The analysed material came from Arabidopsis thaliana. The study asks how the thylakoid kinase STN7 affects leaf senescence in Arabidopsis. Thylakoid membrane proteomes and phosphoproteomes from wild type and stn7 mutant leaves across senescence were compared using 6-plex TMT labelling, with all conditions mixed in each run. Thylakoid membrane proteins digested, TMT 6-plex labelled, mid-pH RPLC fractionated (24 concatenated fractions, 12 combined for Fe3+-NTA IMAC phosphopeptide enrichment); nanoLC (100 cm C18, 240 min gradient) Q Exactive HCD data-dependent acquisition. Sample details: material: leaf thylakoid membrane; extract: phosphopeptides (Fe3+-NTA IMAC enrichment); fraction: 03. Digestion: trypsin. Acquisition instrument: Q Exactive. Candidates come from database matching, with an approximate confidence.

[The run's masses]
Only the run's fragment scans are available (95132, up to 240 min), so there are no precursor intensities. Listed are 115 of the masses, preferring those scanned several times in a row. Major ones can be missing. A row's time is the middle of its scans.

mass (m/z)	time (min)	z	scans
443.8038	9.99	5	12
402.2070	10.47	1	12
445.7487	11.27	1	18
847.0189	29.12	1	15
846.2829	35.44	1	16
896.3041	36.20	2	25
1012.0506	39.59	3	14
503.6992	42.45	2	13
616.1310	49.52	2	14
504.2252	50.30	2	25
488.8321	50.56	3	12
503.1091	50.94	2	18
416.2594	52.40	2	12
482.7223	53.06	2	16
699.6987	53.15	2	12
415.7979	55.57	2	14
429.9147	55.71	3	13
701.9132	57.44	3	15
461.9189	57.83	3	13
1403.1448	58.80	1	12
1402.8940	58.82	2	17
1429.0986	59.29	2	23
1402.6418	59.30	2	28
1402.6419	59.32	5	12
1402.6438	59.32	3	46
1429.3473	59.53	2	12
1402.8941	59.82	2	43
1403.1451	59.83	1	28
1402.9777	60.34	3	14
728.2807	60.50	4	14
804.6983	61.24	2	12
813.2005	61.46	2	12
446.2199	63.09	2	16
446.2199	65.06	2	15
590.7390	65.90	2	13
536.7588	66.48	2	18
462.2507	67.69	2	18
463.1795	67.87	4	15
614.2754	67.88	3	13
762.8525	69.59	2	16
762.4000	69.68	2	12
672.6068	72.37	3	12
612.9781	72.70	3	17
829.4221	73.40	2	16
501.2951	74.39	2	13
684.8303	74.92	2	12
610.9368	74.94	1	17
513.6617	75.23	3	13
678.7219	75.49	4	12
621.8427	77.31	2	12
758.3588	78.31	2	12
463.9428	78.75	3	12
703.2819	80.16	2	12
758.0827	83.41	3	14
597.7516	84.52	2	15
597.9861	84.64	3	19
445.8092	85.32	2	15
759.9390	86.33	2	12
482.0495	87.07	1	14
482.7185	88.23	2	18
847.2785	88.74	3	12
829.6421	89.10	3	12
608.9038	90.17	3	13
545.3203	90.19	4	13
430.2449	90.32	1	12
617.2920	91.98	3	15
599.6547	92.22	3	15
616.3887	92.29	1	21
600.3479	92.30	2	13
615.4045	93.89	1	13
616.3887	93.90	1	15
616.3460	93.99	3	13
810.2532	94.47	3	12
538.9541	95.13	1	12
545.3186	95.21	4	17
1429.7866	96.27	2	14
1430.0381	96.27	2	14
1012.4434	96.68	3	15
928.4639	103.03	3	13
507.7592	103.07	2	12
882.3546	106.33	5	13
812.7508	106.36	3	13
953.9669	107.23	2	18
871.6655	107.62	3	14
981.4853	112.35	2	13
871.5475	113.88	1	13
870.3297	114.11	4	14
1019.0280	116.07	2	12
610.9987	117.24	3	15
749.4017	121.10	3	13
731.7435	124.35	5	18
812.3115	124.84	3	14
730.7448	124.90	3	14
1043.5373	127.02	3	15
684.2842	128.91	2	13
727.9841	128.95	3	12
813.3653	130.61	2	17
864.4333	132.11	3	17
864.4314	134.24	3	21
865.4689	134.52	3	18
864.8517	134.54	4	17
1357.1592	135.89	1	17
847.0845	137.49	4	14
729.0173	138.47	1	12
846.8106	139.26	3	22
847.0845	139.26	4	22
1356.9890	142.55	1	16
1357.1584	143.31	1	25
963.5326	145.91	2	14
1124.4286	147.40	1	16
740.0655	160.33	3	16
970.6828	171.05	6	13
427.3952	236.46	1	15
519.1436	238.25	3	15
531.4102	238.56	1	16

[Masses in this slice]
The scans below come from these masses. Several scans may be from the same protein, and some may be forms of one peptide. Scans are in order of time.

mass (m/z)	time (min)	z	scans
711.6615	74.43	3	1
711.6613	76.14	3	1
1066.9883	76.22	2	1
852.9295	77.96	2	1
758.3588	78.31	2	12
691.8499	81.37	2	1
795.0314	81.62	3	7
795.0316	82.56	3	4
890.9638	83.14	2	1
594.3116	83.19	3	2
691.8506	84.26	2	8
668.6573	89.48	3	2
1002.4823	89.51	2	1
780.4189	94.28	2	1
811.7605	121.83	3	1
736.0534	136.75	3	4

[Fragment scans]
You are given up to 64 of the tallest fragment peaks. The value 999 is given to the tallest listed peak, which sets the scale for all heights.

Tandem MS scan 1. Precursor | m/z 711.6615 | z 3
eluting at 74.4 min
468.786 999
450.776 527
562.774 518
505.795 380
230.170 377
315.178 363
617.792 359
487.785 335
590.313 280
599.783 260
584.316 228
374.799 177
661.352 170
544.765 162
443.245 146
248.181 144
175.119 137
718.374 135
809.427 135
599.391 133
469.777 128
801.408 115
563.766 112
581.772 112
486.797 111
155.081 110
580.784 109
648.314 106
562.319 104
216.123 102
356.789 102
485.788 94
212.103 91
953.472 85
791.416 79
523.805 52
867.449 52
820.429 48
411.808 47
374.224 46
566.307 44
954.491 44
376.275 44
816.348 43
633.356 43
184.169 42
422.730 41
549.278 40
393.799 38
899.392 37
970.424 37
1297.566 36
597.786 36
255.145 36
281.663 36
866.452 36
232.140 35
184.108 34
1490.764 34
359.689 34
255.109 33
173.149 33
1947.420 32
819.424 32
Leading candidate: [TMT6plex]-SGS[Phospho]FAGTAQSGPGAPM[Oxidation]ATGR, probability 90%
Identified fragments: 175.119 y1, 232.140 y2, 648.314 y6, 374.224 b2, 816.348 b6, 315.178 y3-H2O, 584.316 y6-CH4SO, 809.427 y9-CH4SO, 866.452 y10-CH4SO, 599.783 y13-H2O 2+, 443.245 b3-H3PO4, 590.313 b4-H3PO4, 661.352 b5-H3PO4, 718.374 b6-H3PO4, 819.424 b7-H3PO4, 899.392 b7-H2O, 970.424 b8-H2O, 212.103 int. GPG, 230.170 whole tag

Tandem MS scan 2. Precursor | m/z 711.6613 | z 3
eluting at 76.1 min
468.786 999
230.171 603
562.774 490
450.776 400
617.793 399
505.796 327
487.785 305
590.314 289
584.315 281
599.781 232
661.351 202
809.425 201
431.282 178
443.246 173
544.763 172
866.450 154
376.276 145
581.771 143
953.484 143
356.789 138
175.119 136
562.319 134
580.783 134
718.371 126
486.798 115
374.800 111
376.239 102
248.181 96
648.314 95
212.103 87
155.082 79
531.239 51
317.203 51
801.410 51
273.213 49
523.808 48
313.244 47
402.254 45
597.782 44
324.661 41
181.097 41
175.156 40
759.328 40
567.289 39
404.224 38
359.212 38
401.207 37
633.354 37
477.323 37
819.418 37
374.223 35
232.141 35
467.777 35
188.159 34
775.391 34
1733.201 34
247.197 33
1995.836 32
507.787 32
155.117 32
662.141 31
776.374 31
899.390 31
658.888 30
Same precursor as scan 1, but 2 min later. The peaks in common include scan 1's b2, y1, y2 and y6.
Leading candidate: [TMT6plex]-SGS[Phospho]FAGTAQSGPGAPM[Oxidation]ATGR, probability 99%
Identified fragments: 175.119 y1, 232.141 y2, 404.224 y4, 648.314 y6, 324.661 y6 2+, 776.374 y8, 317.203 b1, 374.223 b2, 759.328 b5, 584.315 y6-CH4SO, 809.425 y9-CH4SO, 866.450 y10-CH4SO, 953.484 y11-CH4SO, 599.781 y13-H2O 2+, 443.246 b3-H3PO4, 590.314 b4-H3PO4, 661.351 b5-H3PO4, 718.371 b6-H3PO4, 819.418 b7-H3PO4, 899.390 b7-H2O, 230.171 whole tag

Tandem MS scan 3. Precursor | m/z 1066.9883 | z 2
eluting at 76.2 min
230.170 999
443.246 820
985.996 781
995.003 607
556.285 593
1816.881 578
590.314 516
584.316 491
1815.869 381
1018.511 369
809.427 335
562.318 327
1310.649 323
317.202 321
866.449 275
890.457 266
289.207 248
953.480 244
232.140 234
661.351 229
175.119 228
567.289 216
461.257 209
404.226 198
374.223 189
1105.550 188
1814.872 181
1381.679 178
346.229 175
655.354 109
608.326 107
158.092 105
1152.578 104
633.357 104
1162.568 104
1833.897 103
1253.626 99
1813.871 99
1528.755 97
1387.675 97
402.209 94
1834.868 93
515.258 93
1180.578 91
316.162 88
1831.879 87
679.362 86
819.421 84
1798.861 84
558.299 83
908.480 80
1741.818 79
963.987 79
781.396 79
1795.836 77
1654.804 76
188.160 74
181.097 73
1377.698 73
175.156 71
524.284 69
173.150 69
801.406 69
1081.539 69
The same neutral mass as scan 2, in a different charge state and at about the same time. A modification may sit on another residue here, which would move the fragments between the two sites. Recurring here: scan 2's b1, b2, y1, y2 and y4.
Leading candidate: [TMT6plex]-SGSFAGT[Phospho]AQSGPGAPM[Oxidation]ATGR, probability 55%; alternatively [TMT6plex]-SGSFAGTAQS[Phospho]GPGAPM[Oxidation]ATGR, probability 45%
Identified fragments, assuming the first: 175.119 y1, 232.140 y2, 404.226 y4, 317.202 b1, 374.223 b2, 461.257 b3, 608.326 b4, 679.362 b5, 158.092 y1-NH3, 316.162 y3-NH3, 584.316 y6-CH4SO, 655.354 y7-CH4SO, 809.427 y9-CH4SO, 866.449 y10-CH4SO, 953.480 y11-CH4SO, 1081.539 y12-CH4SO, 1152.578 y13-CH4SO, 443.246 b3-H2O, 590.314 b4-H2O, 661.351 b5-H2O, 819.421 b7-H3PO4, 890.457 b8-H3PO4, 1018.511 b9-H3PO4, 1105.550 b10-H3PO4, 1162.568 b11-H3PO4, 1387.675 b14-H3PO4, 289.207 a1, 346.229 a2, 230.170 whole tag

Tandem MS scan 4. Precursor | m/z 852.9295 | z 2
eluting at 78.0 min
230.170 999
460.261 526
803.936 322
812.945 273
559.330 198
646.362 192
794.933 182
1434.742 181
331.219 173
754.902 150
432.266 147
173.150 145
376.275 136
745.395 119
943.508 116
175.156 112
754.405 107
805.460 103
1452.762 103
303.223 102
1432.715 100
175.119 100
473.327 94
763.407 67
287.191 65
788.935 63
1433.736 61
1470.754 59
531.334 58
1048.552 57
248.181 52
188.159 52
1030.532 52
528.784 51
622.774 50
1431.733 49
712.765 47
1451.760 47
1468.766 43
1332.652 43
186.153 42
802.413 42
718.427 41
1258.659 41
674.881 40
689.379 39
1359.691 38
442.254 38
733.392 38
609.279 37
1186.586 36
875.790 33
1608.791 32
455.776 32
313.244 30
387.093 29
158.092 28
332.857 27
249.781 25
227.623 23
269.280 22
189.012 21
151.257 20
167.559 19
Leading candidate: [TMT6plex]-TEVSSS[Phospho]SK[TMT6plex]ENV, probability 90%
Identified fragments: 718.427 y4, 805.460 y5, 331.219 b1, 460.261 b2, 559.330 b3, 646.362 b4, 733.392 b5, 1048.552 y8-H3PO4, 442.254 b2-H2O, 802.413 b6-H3PO4, 745.395 b10-H3PO4 2+, 303.223 a1, 432.266 a2, 531.334 a3, 803.936 prec-H3PO4 2+, 230.170 whole tag

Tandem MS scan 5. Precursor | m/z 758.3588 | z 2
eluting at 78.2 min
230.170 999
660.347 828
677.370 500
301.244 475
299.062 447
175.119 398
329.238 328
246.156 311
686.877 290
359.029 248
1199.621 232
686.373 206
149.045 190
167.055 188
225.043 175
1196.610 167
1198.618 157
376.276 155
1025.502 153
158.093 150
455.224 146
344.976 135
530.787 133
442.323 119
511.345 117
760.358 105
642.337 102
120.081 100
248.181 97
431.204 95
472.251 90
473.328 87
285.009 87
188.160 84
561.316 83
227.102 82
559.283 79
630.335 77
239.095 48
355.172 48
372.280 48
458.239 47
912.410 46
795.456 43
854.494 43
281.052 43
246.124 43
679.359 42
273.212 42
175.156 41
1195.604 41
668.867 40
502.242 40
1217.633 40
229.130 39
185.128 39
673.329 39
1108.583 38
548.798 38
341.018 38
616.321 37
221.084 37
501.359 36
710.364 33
Leading candidate: [TMT6plex]-VLS[Phospho]M[Oxidation]SNSPEAR, probability 99%
Identified fragments: 175.119 y1, 246.156 y2, 472.251 y4, 559.283 y5, 673.329 y6, 760.358 y7, 329.238 b1, 442.323 b2, 158.093 y1-NH3, 229.130 y2-NH3, 455.224 y4-NH3, 511.345 b3-H3PO4, 301.244 a1, 230.170 whole tag

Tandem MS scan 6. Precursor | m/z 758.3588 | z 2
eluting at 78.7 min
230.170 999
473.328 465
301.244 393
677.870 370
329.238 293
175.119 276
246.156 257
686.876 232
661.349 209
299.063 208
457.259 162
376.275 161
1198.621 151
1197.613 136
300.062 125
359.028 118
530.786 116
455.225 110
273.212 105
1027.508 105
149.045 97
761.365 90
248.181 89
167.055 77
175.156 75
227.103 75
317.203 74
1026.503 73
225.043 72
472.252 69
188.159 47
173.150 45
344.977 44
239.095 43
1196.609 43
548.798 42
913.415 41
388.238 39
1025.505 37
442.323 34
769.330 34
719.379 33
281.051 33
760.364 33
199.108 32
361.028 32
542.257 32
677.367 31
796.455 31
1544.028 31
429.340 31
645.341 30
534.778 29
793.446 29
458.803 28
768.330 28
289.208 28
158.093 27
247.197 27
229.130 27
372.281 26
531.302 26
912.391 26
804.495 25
The same precursor as scan 5 and at about the same time. The peaks in common include scan 5's b1, b2, y1, y2, y4 and y7.
Leading candidate: [TMT6plex]-VLS[Phospho]M[Oxidation]SNSPEAR, probability 95%
Identified fragments: 175.119 y1, 246.156 y2, 472.252 y4, 760.364 y7, 329.238 b1, 442.323 b2, 158.093 y1-NH3, 229.130 y2-NH3, 455.225 y4-NH3, 542.257 y5-NH3, 301.244 a1, 230.170 whole tag

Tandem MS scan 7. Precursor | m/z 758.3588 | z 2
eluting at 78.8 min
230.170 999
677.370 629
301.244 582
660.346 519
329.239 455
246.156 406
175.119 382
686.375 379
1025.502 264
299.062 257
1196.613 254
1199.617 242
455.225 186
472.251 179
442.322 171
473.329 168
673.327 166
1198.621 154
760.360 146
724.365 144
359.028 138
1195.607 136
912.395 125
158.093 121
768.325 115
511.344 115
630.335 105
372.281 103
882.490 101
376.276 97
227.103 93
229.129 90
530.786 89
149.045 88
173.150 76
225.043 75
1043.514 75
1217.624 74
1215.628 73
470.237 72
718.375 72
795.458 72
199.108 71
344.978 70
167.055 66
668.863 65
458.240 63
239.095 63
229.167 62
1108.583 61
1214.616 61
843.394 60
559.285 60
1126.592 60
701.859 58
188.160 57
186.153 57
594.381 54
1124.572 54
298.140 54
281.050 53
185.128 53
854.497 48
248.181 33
The same precursor as scan 5. The peaks in common include that scan's b1, b2, y1, y2, y4, y5, y6 and y7.
Leading candidate: [TMT6plex]-VLS[Phospho]M[Oxidation]SNSPEAR, probability 98%
Identified fragments: 175.119 y1, 246.156 y2, 472.251 y4, 559.285 y5, 673.327 y6, 760.360 y7, 329.239 b1, 442.322 b2, 843.394 b5, 158.093 y1-NH3, 229.129 y2-NH3, 455.225 y4-NH3, 511.344 b3-H3PO4, 301.244 a1, 298.140 int. PEA, 230.170 whole tag

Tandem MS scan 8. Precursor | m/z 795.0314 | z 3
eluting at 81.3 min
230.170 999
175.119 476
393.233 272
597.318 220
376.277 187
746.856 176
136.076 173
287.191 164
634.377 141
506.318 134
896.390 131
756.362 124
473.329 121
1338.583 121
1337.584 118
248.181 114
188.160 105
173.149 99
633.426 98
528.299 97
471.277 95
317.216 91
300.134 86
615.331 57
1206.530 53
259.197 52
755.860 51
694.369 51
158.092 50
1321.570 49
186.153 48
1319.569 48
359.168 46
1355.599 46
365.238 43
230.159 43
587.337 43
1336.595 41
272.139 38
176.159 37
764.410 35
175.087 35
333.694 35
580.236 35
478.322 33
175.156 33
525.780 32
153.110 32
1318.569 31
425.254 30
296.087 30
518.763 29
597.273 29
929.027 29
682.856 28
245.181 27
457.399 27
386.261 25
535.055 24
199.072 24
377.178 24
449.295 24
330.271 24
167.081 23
Leading candidate: [TMT6plex]-YLQSGS[Phospho]EDDDDTDTK[TMT6plex]R, probability 55%; alternatively [TMT6plex]-YLQS[Phospho]GSEDDDDTDTK[TMT6plex]R, probability 40%
Identified fragments, assuming the first: 175.119 y1, 633.426 y3, 317.216 y3 2+, 425.254 y5 2+, 393.233 b1, 506.318 b2, 634.377 b3, 158.092 y1-NH3, 1321.570 b10-H3PO4, 365.238 a1, 478.322 a2, 136.076 imm Y, 230.170 whole tag

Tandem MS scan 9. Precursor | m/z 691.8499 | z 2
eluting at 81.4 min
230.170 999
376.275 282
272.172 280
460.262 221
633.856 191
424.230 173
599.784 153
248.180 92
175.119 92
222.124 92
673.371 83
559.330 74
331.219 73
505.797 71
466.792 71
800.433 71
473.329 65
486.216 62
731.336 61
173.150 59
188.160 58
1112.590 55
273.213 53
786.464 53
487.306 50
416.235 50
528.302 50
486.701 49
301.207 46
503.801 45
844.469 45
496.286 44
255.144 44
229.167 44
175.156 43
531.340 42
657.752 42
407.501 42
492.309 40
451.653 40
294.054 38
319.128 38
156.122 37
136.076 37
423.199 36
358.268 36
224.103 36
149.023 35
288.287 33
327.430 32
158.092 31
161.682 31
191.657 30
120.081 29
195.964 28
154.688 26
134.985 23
Leading candidate: [TMT6plex]-TEVNLGTS[Phospho]PR, probability 85%; alternatively [TMT6plex]-TEVNLGT[Phospho]SPR, probability 10%
Identified fragments, assuming the first: 175.119 y1, 272.172 y2, 331.219 b1, 460.262 b2, 559.330 b3, 673.371 b4, 786.464 b5, 158.092 y1-NH3, 255.144 y2-NH3, 531.340 a3, 230.170 whole tag

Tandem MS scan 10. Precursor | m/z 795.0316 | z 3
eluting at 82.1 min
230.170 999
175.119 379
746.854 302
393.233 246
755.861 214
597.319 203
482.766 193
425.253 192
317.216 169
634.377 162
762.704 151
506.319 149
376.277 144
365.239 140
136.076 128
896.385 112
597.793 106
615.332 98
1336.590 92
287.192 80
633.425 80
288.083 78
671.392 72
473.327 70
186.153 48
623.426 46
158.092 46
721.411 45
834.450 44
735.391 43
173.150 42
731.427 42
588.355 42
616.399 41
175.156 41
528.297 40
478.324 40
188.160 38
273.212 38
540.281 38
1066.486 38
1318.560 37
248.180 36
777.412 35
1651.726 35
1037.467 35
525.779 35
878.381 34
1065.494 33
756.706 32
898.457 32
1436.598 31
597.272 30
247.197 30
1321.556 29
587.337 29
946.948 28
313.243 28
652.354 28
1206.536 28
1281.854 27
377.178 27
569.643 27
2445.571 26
Leading candidate: [TMT6plex]-YLQSGS[Phospho]EDDDDTDTK[TMT6plex]R, probability 95%
Identified fragments: 175.119 y1, 633.425 y3, 317.216 y3 2+, 425.253 y5 2+, 482.766 y6 2+, 540.281 y7 2+, 597.793 y8 2+, 393.233 b1, 506.319 b2, 634.377 b3, 721.411 b4, 158.092 y1-NH3, 616.399 y3-NH3, 731.427 y4-NH3, 1651.726 y13-H3PO4, 1436.598 b11-H3PO4, 365.239 a1, 478.324 a2, 136.076 imm Y, 230.170 whole tag

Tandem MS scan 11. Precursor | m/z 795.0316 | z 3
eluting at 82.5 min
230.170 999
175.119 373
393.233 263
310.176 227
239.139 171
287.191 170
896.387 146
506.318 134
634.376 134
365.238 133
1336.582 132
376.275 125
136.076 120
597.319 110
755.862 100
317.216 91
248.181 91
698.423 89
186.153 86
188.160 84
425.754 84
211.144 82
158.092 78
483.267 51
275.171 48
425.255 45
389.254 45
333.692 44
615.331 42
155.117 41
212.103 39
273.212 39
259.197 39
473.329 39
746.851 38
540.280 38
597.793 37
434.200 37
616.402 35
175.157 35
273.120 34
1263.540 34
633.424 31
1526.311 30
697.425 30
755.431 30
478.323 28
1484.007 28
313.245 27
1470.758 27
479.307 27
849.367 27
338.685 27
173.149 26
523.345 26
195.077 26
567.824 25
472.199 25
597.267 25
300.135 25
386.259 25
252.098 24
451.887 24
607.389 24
Same precursor as scan 10 and at about the same time. Recurring here: scan 10's b2, b3, y1, y3, y3 2+, y5 2+, y7 2+ and y8 2+.
Leading candidate: [TMT6plex]-YLQSGS[Phospho]EDDDDTDTK[TMT6plex]R, probability 55%; alternatively [TMT6plex]-YLQS[Phospho]GSEDDDDTDTK[TMT6plex]R, probability 40%
Identified fragments, assuming the first: 175.119 y1, 633.424 y3, 317.216 y3 2+, 425.255 y5 2+, 540.280 y7 2+, 597.793 y8 2+, 393.233 b1, 506.318 b2, 634.376 b3, 158.092 y1-NH3, 616.402 y3-NH3, 365.238 a1, 478.323 a2, 273.120 int. QSG, 136.076 imm Y, 230.170 whole tag

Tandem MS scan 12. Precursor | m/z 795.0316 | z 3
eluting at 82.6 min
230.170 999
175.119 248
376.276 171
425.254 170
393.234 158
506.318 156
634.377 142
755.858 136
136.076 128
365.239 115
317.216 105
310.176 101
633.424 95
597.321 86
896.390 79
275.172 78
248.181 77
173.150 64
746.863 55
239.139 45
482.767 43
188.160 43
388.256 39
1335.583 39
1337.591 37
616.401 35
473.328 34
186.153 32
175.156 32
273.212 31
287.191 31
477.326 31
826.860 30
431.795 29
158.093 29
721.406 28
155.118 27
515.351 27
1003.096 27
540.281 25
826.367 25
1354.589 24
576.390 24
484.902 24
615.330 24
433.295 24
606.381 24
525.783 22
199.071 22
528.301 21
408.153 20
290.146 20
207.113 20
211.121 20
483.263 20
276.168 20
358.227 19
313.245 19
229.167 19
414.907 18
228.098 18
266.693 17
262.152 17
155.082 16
Same precursor as scan 10. Shared peaks include scan 10's b3, b4, y1, y3, y3 2+, y5 2+, y6 2+ and y7 2+.
Leading candidate: [TMT6plex]-YLQSGS[Phospho]EDDDDTDTK[TMT6plex]R, probability 95%
Identified fragments: 175.119 y1, 266.693 y2 2+, 633.424 y3, 317.216 y3 2+, 425.254 y5 2+, 482.767 y6 2+, 540.281 y7 2+, 393.234 b1, 506.318 b2, 634.377 b3, 721.406 b4, 158.093 y1-NH3, 515.351 y2-NH3, 616.401 y3-NH3, 826.367 y13-H3PO4 2+, 365.239 a1, 606.381 a3, 136.076 imm Y, 230.170 whole tag

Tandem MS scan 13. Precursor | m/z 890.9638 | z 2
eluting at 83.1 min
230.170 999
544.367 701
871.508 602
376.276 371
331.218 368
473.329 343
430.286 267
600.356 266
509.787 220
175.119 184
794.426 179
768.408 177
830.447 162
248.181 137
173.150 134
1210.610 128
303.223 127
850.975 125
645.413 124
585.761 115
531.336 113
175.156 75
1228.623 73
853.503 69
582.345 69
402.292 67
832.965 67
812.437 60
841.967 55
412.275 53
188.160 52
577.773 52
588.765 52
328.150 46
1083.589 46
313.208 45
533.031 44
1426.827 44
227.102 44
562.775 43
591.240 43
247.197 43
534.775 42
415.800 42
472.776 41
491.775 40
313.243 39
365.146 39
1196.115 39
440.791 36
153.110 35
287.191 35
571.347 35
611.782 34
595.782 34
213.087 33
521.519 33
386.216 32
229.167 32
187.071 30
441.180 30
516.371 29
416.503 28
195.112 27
Leading candidate: [TMT6plex]-TVTS[Phospho]PDPETPAK[TMT6plex], probability 98%
Identified fragments: 376.276 y1, 544.367 y3, 645.413 y4, 871.508 y6, 1083.589 y8, 331.218 b1, 430.286 b2, 531.336 b3, 853.503 y6-H2O, 412.275 b2-H2O, 600.356 b4-H3PO4, 812.437 b6-H3PO4, 303.223 a1, 402.292 a2, 841.967 prec-H3PO4 2+, 213.087 int. PD, 227.102 int. PE, 328.150 int. PET, 230.170 whole tag

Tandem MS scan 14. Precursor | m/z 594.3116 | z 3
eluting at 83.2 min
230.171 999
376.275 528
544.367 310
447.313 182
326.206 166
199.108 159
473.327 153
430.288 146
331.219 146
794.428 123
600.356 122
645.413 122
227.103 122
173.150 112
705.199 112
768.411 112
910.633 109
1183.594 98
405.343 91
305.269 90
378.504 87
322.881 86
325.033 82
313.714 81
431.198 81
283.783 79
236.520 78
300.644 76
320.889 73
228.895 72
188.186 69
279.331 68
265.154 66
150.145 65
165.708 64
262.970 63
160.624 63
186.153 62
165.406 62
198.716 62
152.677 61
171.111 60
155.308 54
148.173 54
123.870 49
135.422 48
The same neutral mass as scan 13, in a different charge state and at about the same time. Recurring here: that scan's b1, b2, y1, y3 and y4.
Leading candidate: [TMT6plex]-TVTS[Phospho]PDPETPAK[TMT6plex], probability 80%; alternatively [TMT6plex]-TVT[Phospho]SPDPETPAK[TMT6plex], probability 15%
Identified fragments, assuming the first: 376.275 y1, 447.313 y2, 544.367 y3, 645.413 y4, 331.219 b1, 430.288 b2, 600.356 b4-H3PO4, 230.171 whole tag

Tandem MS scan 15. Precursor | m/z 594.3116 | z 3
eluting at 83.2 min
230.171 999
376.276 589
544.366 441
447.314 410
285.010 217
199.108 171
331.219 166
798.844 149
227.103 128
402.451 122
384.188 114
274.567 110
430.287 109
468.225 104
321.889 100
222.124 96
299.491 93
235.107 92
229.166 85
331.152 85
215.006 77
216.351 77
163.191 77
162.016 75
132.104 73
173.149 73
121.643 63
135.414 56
Same neutral mass as scan 13, at another charge and at about the same time. Shared peaks include scan 13's b1, b2, y1 and y3.
Leading candidate: [TMT6plex]-TVTS[Phospho]PDPETPAK[TMT6plex], probability 65%; alternatively [TMT6plex]-TVT[Phospho]SPDPETPAK[TMT6plex], probability 15%; alternatively [TMT6plex]-TVTSPDPET[Phospho]PAK[TMT6plex], probability 10%
Identified fragments, assuming the first: 376.276 y1, 447.314 y2, 544.366 y3, 331.219 b1, 430.287 b2, 230.171 whole tag

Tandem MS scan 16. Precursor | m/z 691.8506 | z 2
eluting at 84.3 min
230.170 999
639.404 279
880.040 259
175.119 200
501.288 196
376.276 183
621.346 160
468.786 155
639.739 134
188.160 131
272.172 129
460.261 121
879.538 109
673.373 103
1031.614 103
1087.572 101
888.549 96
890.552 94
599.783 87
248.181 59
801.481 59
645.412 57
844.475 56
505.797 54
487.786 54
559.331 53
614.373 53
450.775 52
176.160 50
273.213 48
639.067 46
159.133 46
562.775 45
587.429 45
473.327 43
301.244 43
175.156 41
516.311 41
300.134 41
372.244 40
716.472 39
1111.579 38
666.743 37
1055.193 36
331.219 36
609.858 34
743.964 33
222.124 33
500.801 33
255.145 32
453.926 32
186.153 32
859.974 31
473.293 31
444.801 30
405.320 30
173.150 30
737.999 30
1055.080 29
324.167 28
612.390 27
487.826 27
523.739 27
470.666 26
Same precursor as scan 9, but 3 min later. The peaks in common include that scan's b1, b2, b3, b4, y1 and y2.
Leading candidate: [TMT6plex]-TEVNLGTS[Phospho]PR, probability 80%; alternatively [TMT6plex]-TEVNLGT[Phospho]SPR, probability 10%
Identified fragments, assuming the first: 175.119 y1, 272.172 y2, 331.219 b1, 460.261 b2, 559.331 b3, 673.373 b4, 255.145 y2-NH3, 230.170 whole tag

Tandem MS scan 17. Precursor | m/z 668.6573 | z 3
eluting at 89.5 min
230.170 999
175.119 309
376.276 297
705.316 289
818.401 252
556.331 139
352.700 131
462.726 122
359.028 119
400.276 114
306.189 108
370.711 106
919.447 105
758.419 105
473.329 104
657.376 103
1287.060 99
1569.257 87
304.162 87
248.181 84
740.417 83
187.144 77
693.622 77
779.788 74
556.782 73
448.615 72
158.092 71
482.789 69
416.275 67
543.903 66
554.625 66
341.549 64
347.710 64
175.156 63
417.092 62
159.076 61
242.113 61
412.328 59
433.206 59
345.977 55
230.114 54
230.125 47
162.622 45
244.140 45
Leading candidate: [TMT6plex]-IGSS[Phospho]TTASATLGNTEER, probability 30%; alternatively [TMT6plex]-IGS[Phospho]STTASATLGNTEER, probability 20%; alternatively [TMT6plex]-IGSSTT[Phospho]ASATLGNTEER, probability 15%; alternatively [TMT6plex]-IGSST[Phospho]TASATLGNTEER, probability 15%; alternatively none of these, probability 20%
Identified fragments, assuming the first: 175.119 y1, 304.162 y2, 433.206 y3, 705.316 y6, 818.401 y7, 919.447 y8, 400.276 b2, 158.092 y1-NH3, 556.331 b4-H3PO4, 657.376 b5-H3PO4, 758.419 b6-H3PO4, 230.114 int. ASA, 230.170 whole tag

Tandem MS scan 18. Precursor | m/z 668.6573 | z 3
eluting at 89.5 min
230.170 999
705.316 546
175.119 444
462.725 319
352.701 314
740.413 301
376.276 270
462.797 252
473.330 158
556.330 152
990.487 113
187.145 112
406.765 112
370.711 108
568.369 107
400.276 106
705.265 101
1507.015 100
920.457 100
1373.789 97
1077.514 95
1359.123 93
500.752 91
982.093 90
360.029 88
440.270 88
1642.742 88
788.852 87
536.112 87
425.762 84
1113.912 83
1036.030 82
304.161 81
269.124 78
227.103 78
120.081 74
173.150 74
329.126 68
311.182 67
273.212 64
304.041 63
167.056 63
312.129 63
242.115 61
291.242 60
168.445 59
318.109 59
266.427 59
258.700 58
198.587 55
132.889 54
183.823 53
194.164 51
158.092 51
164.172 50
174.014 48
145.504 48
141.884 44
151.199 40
Leading candidate: [TMT6plex]-IGSS[Phospho]TTASATLGNTEER, probability 30%; alternatively [TMT6plex]-IGS[Phospho]STTASATLGNTEER, probability 20%; alternatively [TMT6plex]-IGSSTT[Phospho]ASATLGNTEER, probability 20%; alternatively [TMT6plex]-IGSST[Phospho]TASATLGNTEER, probability 20%
Identified fragments, assuming the first: 175.119 y1, 304.161 y2, 705.316 y6, 990.487 y9, 1077.514 y10, 400.276 b2, 158.092 y1-NH3, 556.330 b4-H3PO4, 230.170 whole tag

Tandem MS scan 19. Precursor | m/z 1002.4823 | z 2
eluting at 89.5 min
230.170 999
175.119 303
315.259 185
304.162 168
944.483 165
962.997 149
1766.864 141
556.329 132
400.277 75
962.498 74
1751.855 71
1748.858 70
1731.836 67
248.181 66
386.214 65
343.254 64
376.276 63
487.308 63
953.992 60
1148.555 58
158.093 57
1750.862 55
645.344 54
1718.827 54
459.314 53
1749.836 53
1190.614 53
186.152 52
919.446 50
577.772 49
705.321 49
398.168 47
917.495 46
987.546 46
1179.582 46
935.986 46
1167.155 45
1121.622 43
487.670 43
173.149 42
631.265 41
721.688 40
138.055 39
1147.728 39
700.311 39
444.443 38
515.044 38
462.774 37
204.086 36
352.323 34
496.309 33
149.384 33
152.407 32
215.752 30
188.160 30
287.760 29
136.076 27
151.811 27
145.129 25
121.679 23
Leading candidate: [TMT6plex]-IGSS[Phospho]TTASATLGNTEER, probability 55%; alternatively [TMT6plex]-IGSSTT[Phospho]ASATLGNTEER, probability 20%; alternatively [TMT6plex]-IGSST[Phospho]TASATLGNTEER, probability 20%
Identified fragments, assuming the first: 175.119 y1, 304.162 y2, 705.321 y6, 919.446 y8, 1148.555 y11, 343.254 b1, 400.277 b2, 487.308 b3, 158.093 y1-NH3, 631.265 y5-NH3, 556.329 b4-H3PO4, 315.259 a1, 459.314 a3, 230.170 whole tag

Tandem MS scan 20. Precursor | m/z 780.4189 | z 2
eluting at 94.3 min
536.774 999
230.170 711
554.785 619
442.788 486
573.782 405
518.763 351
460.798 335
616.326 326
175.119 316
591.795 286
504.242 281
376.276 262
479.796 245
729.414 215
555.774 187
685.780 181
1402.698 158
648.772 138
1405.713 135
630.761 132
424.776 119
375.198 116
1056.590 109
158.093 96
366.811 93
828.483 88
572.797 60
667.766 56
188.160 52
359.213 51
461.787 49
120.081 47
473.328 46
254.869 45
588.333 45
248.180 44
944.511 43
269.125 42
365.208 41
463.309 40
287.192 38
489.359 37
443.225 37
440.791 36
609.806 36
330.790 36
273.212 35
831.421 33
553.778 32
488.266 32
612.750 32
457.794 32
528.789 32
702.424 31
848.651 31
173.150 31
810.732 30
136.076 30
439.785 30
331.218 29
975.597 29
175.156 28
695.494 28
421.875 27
Leading candidate: [TMT6plex]-GSNQLVLDEAER, probability 99%
Identified fragments: 175.119 y1, 375.198 y3, 504.242 y4, 831.421 y7, 944.511 y8, 287.192 b1, 488.266 b3, 616.326 b4, 729.414 b5, 828.483 b6, 1056.590 b8, 158.093 y1-NH3, 588.333 a4, 230.170 whole tag

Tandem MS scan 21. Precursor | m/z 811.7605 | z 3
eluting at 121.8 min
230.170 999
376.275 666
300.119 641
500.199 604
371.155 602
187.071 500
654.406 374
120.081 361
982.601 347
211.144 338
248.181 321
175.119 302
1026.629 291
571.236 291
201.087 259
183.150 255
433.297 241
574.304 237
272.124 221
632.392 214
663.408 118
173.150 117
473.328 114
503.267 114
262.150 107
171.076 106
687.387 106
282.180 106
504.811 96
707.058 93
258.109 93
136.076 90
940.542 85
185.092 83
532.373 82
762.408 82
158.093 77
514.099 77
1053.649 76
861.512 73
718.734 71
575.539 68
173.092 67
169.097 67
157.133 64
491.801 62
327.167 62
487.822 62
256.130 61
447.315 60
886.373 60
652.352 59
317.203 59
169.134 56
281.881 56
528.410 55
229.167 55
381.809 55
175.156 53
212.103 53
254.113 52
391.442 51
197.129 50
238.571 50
Leading candidate: [Acetyl]-AGEAEALATTAPLAPVT[Phospho]SQRK[TMT6plex], probability 55%; alternatively [Acetyl]-AGEAEALATTAPLAPVTS[Phospho]QRK[TMT6plex], probability 35%
Identified fragments, assuming the first: 376.275 y1, 532.373 y2, 171.076 b2, 300.119 b3, 371.155 b4, 500.199 b5, 571.236 b6, 1026.629 y7-H3PO4, 654.406 y10-H3PO4 2+, 272.124 a3, 258.109 int. GEA, 282.180 int. APL, 230.170 whole tag

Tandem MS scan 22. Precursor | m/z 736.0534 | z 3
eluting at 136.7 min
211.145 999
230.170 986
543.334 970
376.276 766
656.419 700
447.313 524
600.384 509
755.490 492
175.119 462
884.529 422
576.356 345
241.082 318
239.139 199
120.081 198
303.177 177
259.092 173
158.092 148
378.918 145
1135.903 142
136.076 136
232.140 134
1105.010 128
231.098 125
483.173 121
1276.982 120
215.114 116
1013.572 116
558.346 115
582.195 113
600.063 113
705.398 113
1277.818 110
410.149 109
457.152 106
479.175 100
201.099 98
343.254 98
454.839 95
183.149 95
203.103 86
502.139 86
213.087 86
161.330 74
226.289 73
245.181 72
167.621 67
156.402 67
Leading candidate: [TMT6plex]-LAELVEEEEETEEAK[TMT6plex], probability 99%
Identified fragments: 376.276 y1, 447.313 y2, 576.356 y3, 705.398 y4, 343.254 b1, 543.334 b3, 656.419 b4, 755.490 b5, 884.529 b6, 1013.572 b7, 558.346 y3-H2O, 203.103 int. ET-CO, 213.087 int. ET-H2O, 231.098 int. ET, 241.082 int. EE-H2O, 259.092 int. EE, 230.170 whole tag

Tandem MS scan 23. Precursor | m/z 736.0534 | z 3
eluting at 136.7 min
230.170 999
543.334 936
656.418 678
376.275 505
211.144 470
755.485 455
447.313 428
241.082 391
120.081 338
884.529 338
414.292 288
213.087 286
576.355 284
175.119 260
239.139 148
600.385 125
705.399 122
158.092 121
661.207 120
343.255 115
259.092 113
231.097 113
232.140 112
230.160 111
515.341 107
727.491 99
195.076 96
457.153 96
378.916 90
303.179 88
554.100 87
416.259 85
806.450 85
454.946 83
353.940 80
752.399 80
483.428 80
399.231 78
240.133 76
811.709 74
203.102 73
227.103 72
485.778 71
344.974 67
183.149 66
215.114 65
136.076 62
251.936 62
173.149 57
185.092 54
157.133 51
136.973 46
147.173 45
Same precursor as scan 22 and at about the same time. Shared peaks include scan 22's b3, b4, b5, b6, y1, y2, y3 and y4.
Leading candidate: [TMT6plex]-LAELVEEEEETEEAK[TMT6plex], probability 99%
Identified fragments: 376.275 y1, 447.313 y2, 576.355 y3, 705.399 y4, 806.450 y5, 343.255 b1, 414.292 b2, 543.334 b3, 656.418 b4, 755.485 b5, 884.529 b6, 515.341 a3, 727.491 a5, 203.102 int. ET-CO, 213.087 int. ET-H2O, 231.097 int. ET, 241.082 int. EE-H2O, 259.092 int. EE, 230.170 whole tag

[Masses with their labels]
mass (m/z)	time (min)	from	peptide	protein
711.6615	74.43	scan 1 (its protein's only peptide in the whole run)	[TMT6plex]-SGS[Phospho]FAGTAQSGPGAPM[Oxidation]ATGR	At1g16860 (rests on one peptide)
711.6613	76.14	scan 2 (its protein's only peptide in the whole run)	[TMT6plex]-SGS[Phospho]FAGTAQSGPGAPM[Oxidation]ATGR	At1g16860 (rests on one peptide)
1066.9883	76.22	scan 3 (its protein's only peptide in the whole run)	[TMT6plex]-SGSFAGT[Phospho]AQSGPGAPM[Oxidation]ATGR (site uncertain)	At1g16860 (rests on one peptide)
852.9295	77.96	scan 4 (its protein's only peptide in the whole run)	[TMT6plex]-TEVSSS[Phospho]SK[TMT6plex]ENV	TATA (rests on one peptide)
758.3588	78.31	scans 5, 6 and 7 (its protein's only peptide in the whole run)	[TMT6plex]-VLS[Phospho]M[Oxidation]SNSPEAR	CAMTA4 (rests on one peptide)
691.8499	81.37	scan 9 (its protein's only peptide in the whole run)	[TMT6plex]-TEVNLGTS[Phospho]PR (site uncertain)	LUH (rests on one peptide)
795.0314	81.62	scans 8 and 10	[TMT6plex]-YLQSGS[Phospho]EDDDDTDTK[TMT6plex]R	TIF3C1
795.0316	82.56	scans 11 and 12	[TMT6plex]-YLQSGS[Phospho]EDDDDTDTK[TMT6plex]R	TIF3C1
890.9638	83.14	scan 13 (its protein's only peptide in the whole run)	[TMT6plex]-TVTS[Phospho]PDPETPAK[TMT6plex]	ISTL4 (rests on one peptide)
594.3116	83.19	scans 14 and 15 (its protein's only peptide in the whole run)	[TMT6plex]-TVTS[Phospho]PDPETPAK[TMT6plex] (site uncertain)	ISTL4 (rests on one peptide)
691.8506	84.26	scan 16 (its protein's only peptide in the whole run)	[TMT6plex]-TEVNLGTS[Phospho]PR (site uncertain)	LUH (rests on one peptide)
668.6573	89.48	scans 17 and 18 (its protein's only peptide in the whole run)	[TMT6plex]-IGSS[Phospho]TTASATLGNTEER (site uncertain)	At5g44005 (Q84WM1) (rests on one peptide)
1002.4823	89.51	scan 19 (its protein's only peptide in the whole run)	[TMT6plex]-IGSS[Phospho]TTASATLGNTEER (site uncertain)	At5g44005 (Q84WM1) (rests on one peptide)
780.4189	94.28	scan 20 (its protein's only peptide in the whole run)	[TMT6plex]-GSNQLVLDEAER	CCT4 (rests on one peptide)
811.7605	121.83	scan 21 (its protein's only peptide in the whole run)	[Acetyl]-AGEAEALATTAPLAPVT[Phospho]SQRK[TMT6plex] (site uncertain)	PXG3 (rests on one peptide)
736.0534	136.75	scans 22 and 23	[TMT6plex]-LAELVEEEEETEEAK[TMT6plex]	TIF3C1

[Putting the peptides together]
- Scans 8, 10, 11, 12, 22 and 23: 2 peptides of Eukaryotic translation initiation factor 3 subunit C (TIF3C1, O49160). These scans cover residues 35-50 and 436-450 of its 900 residues.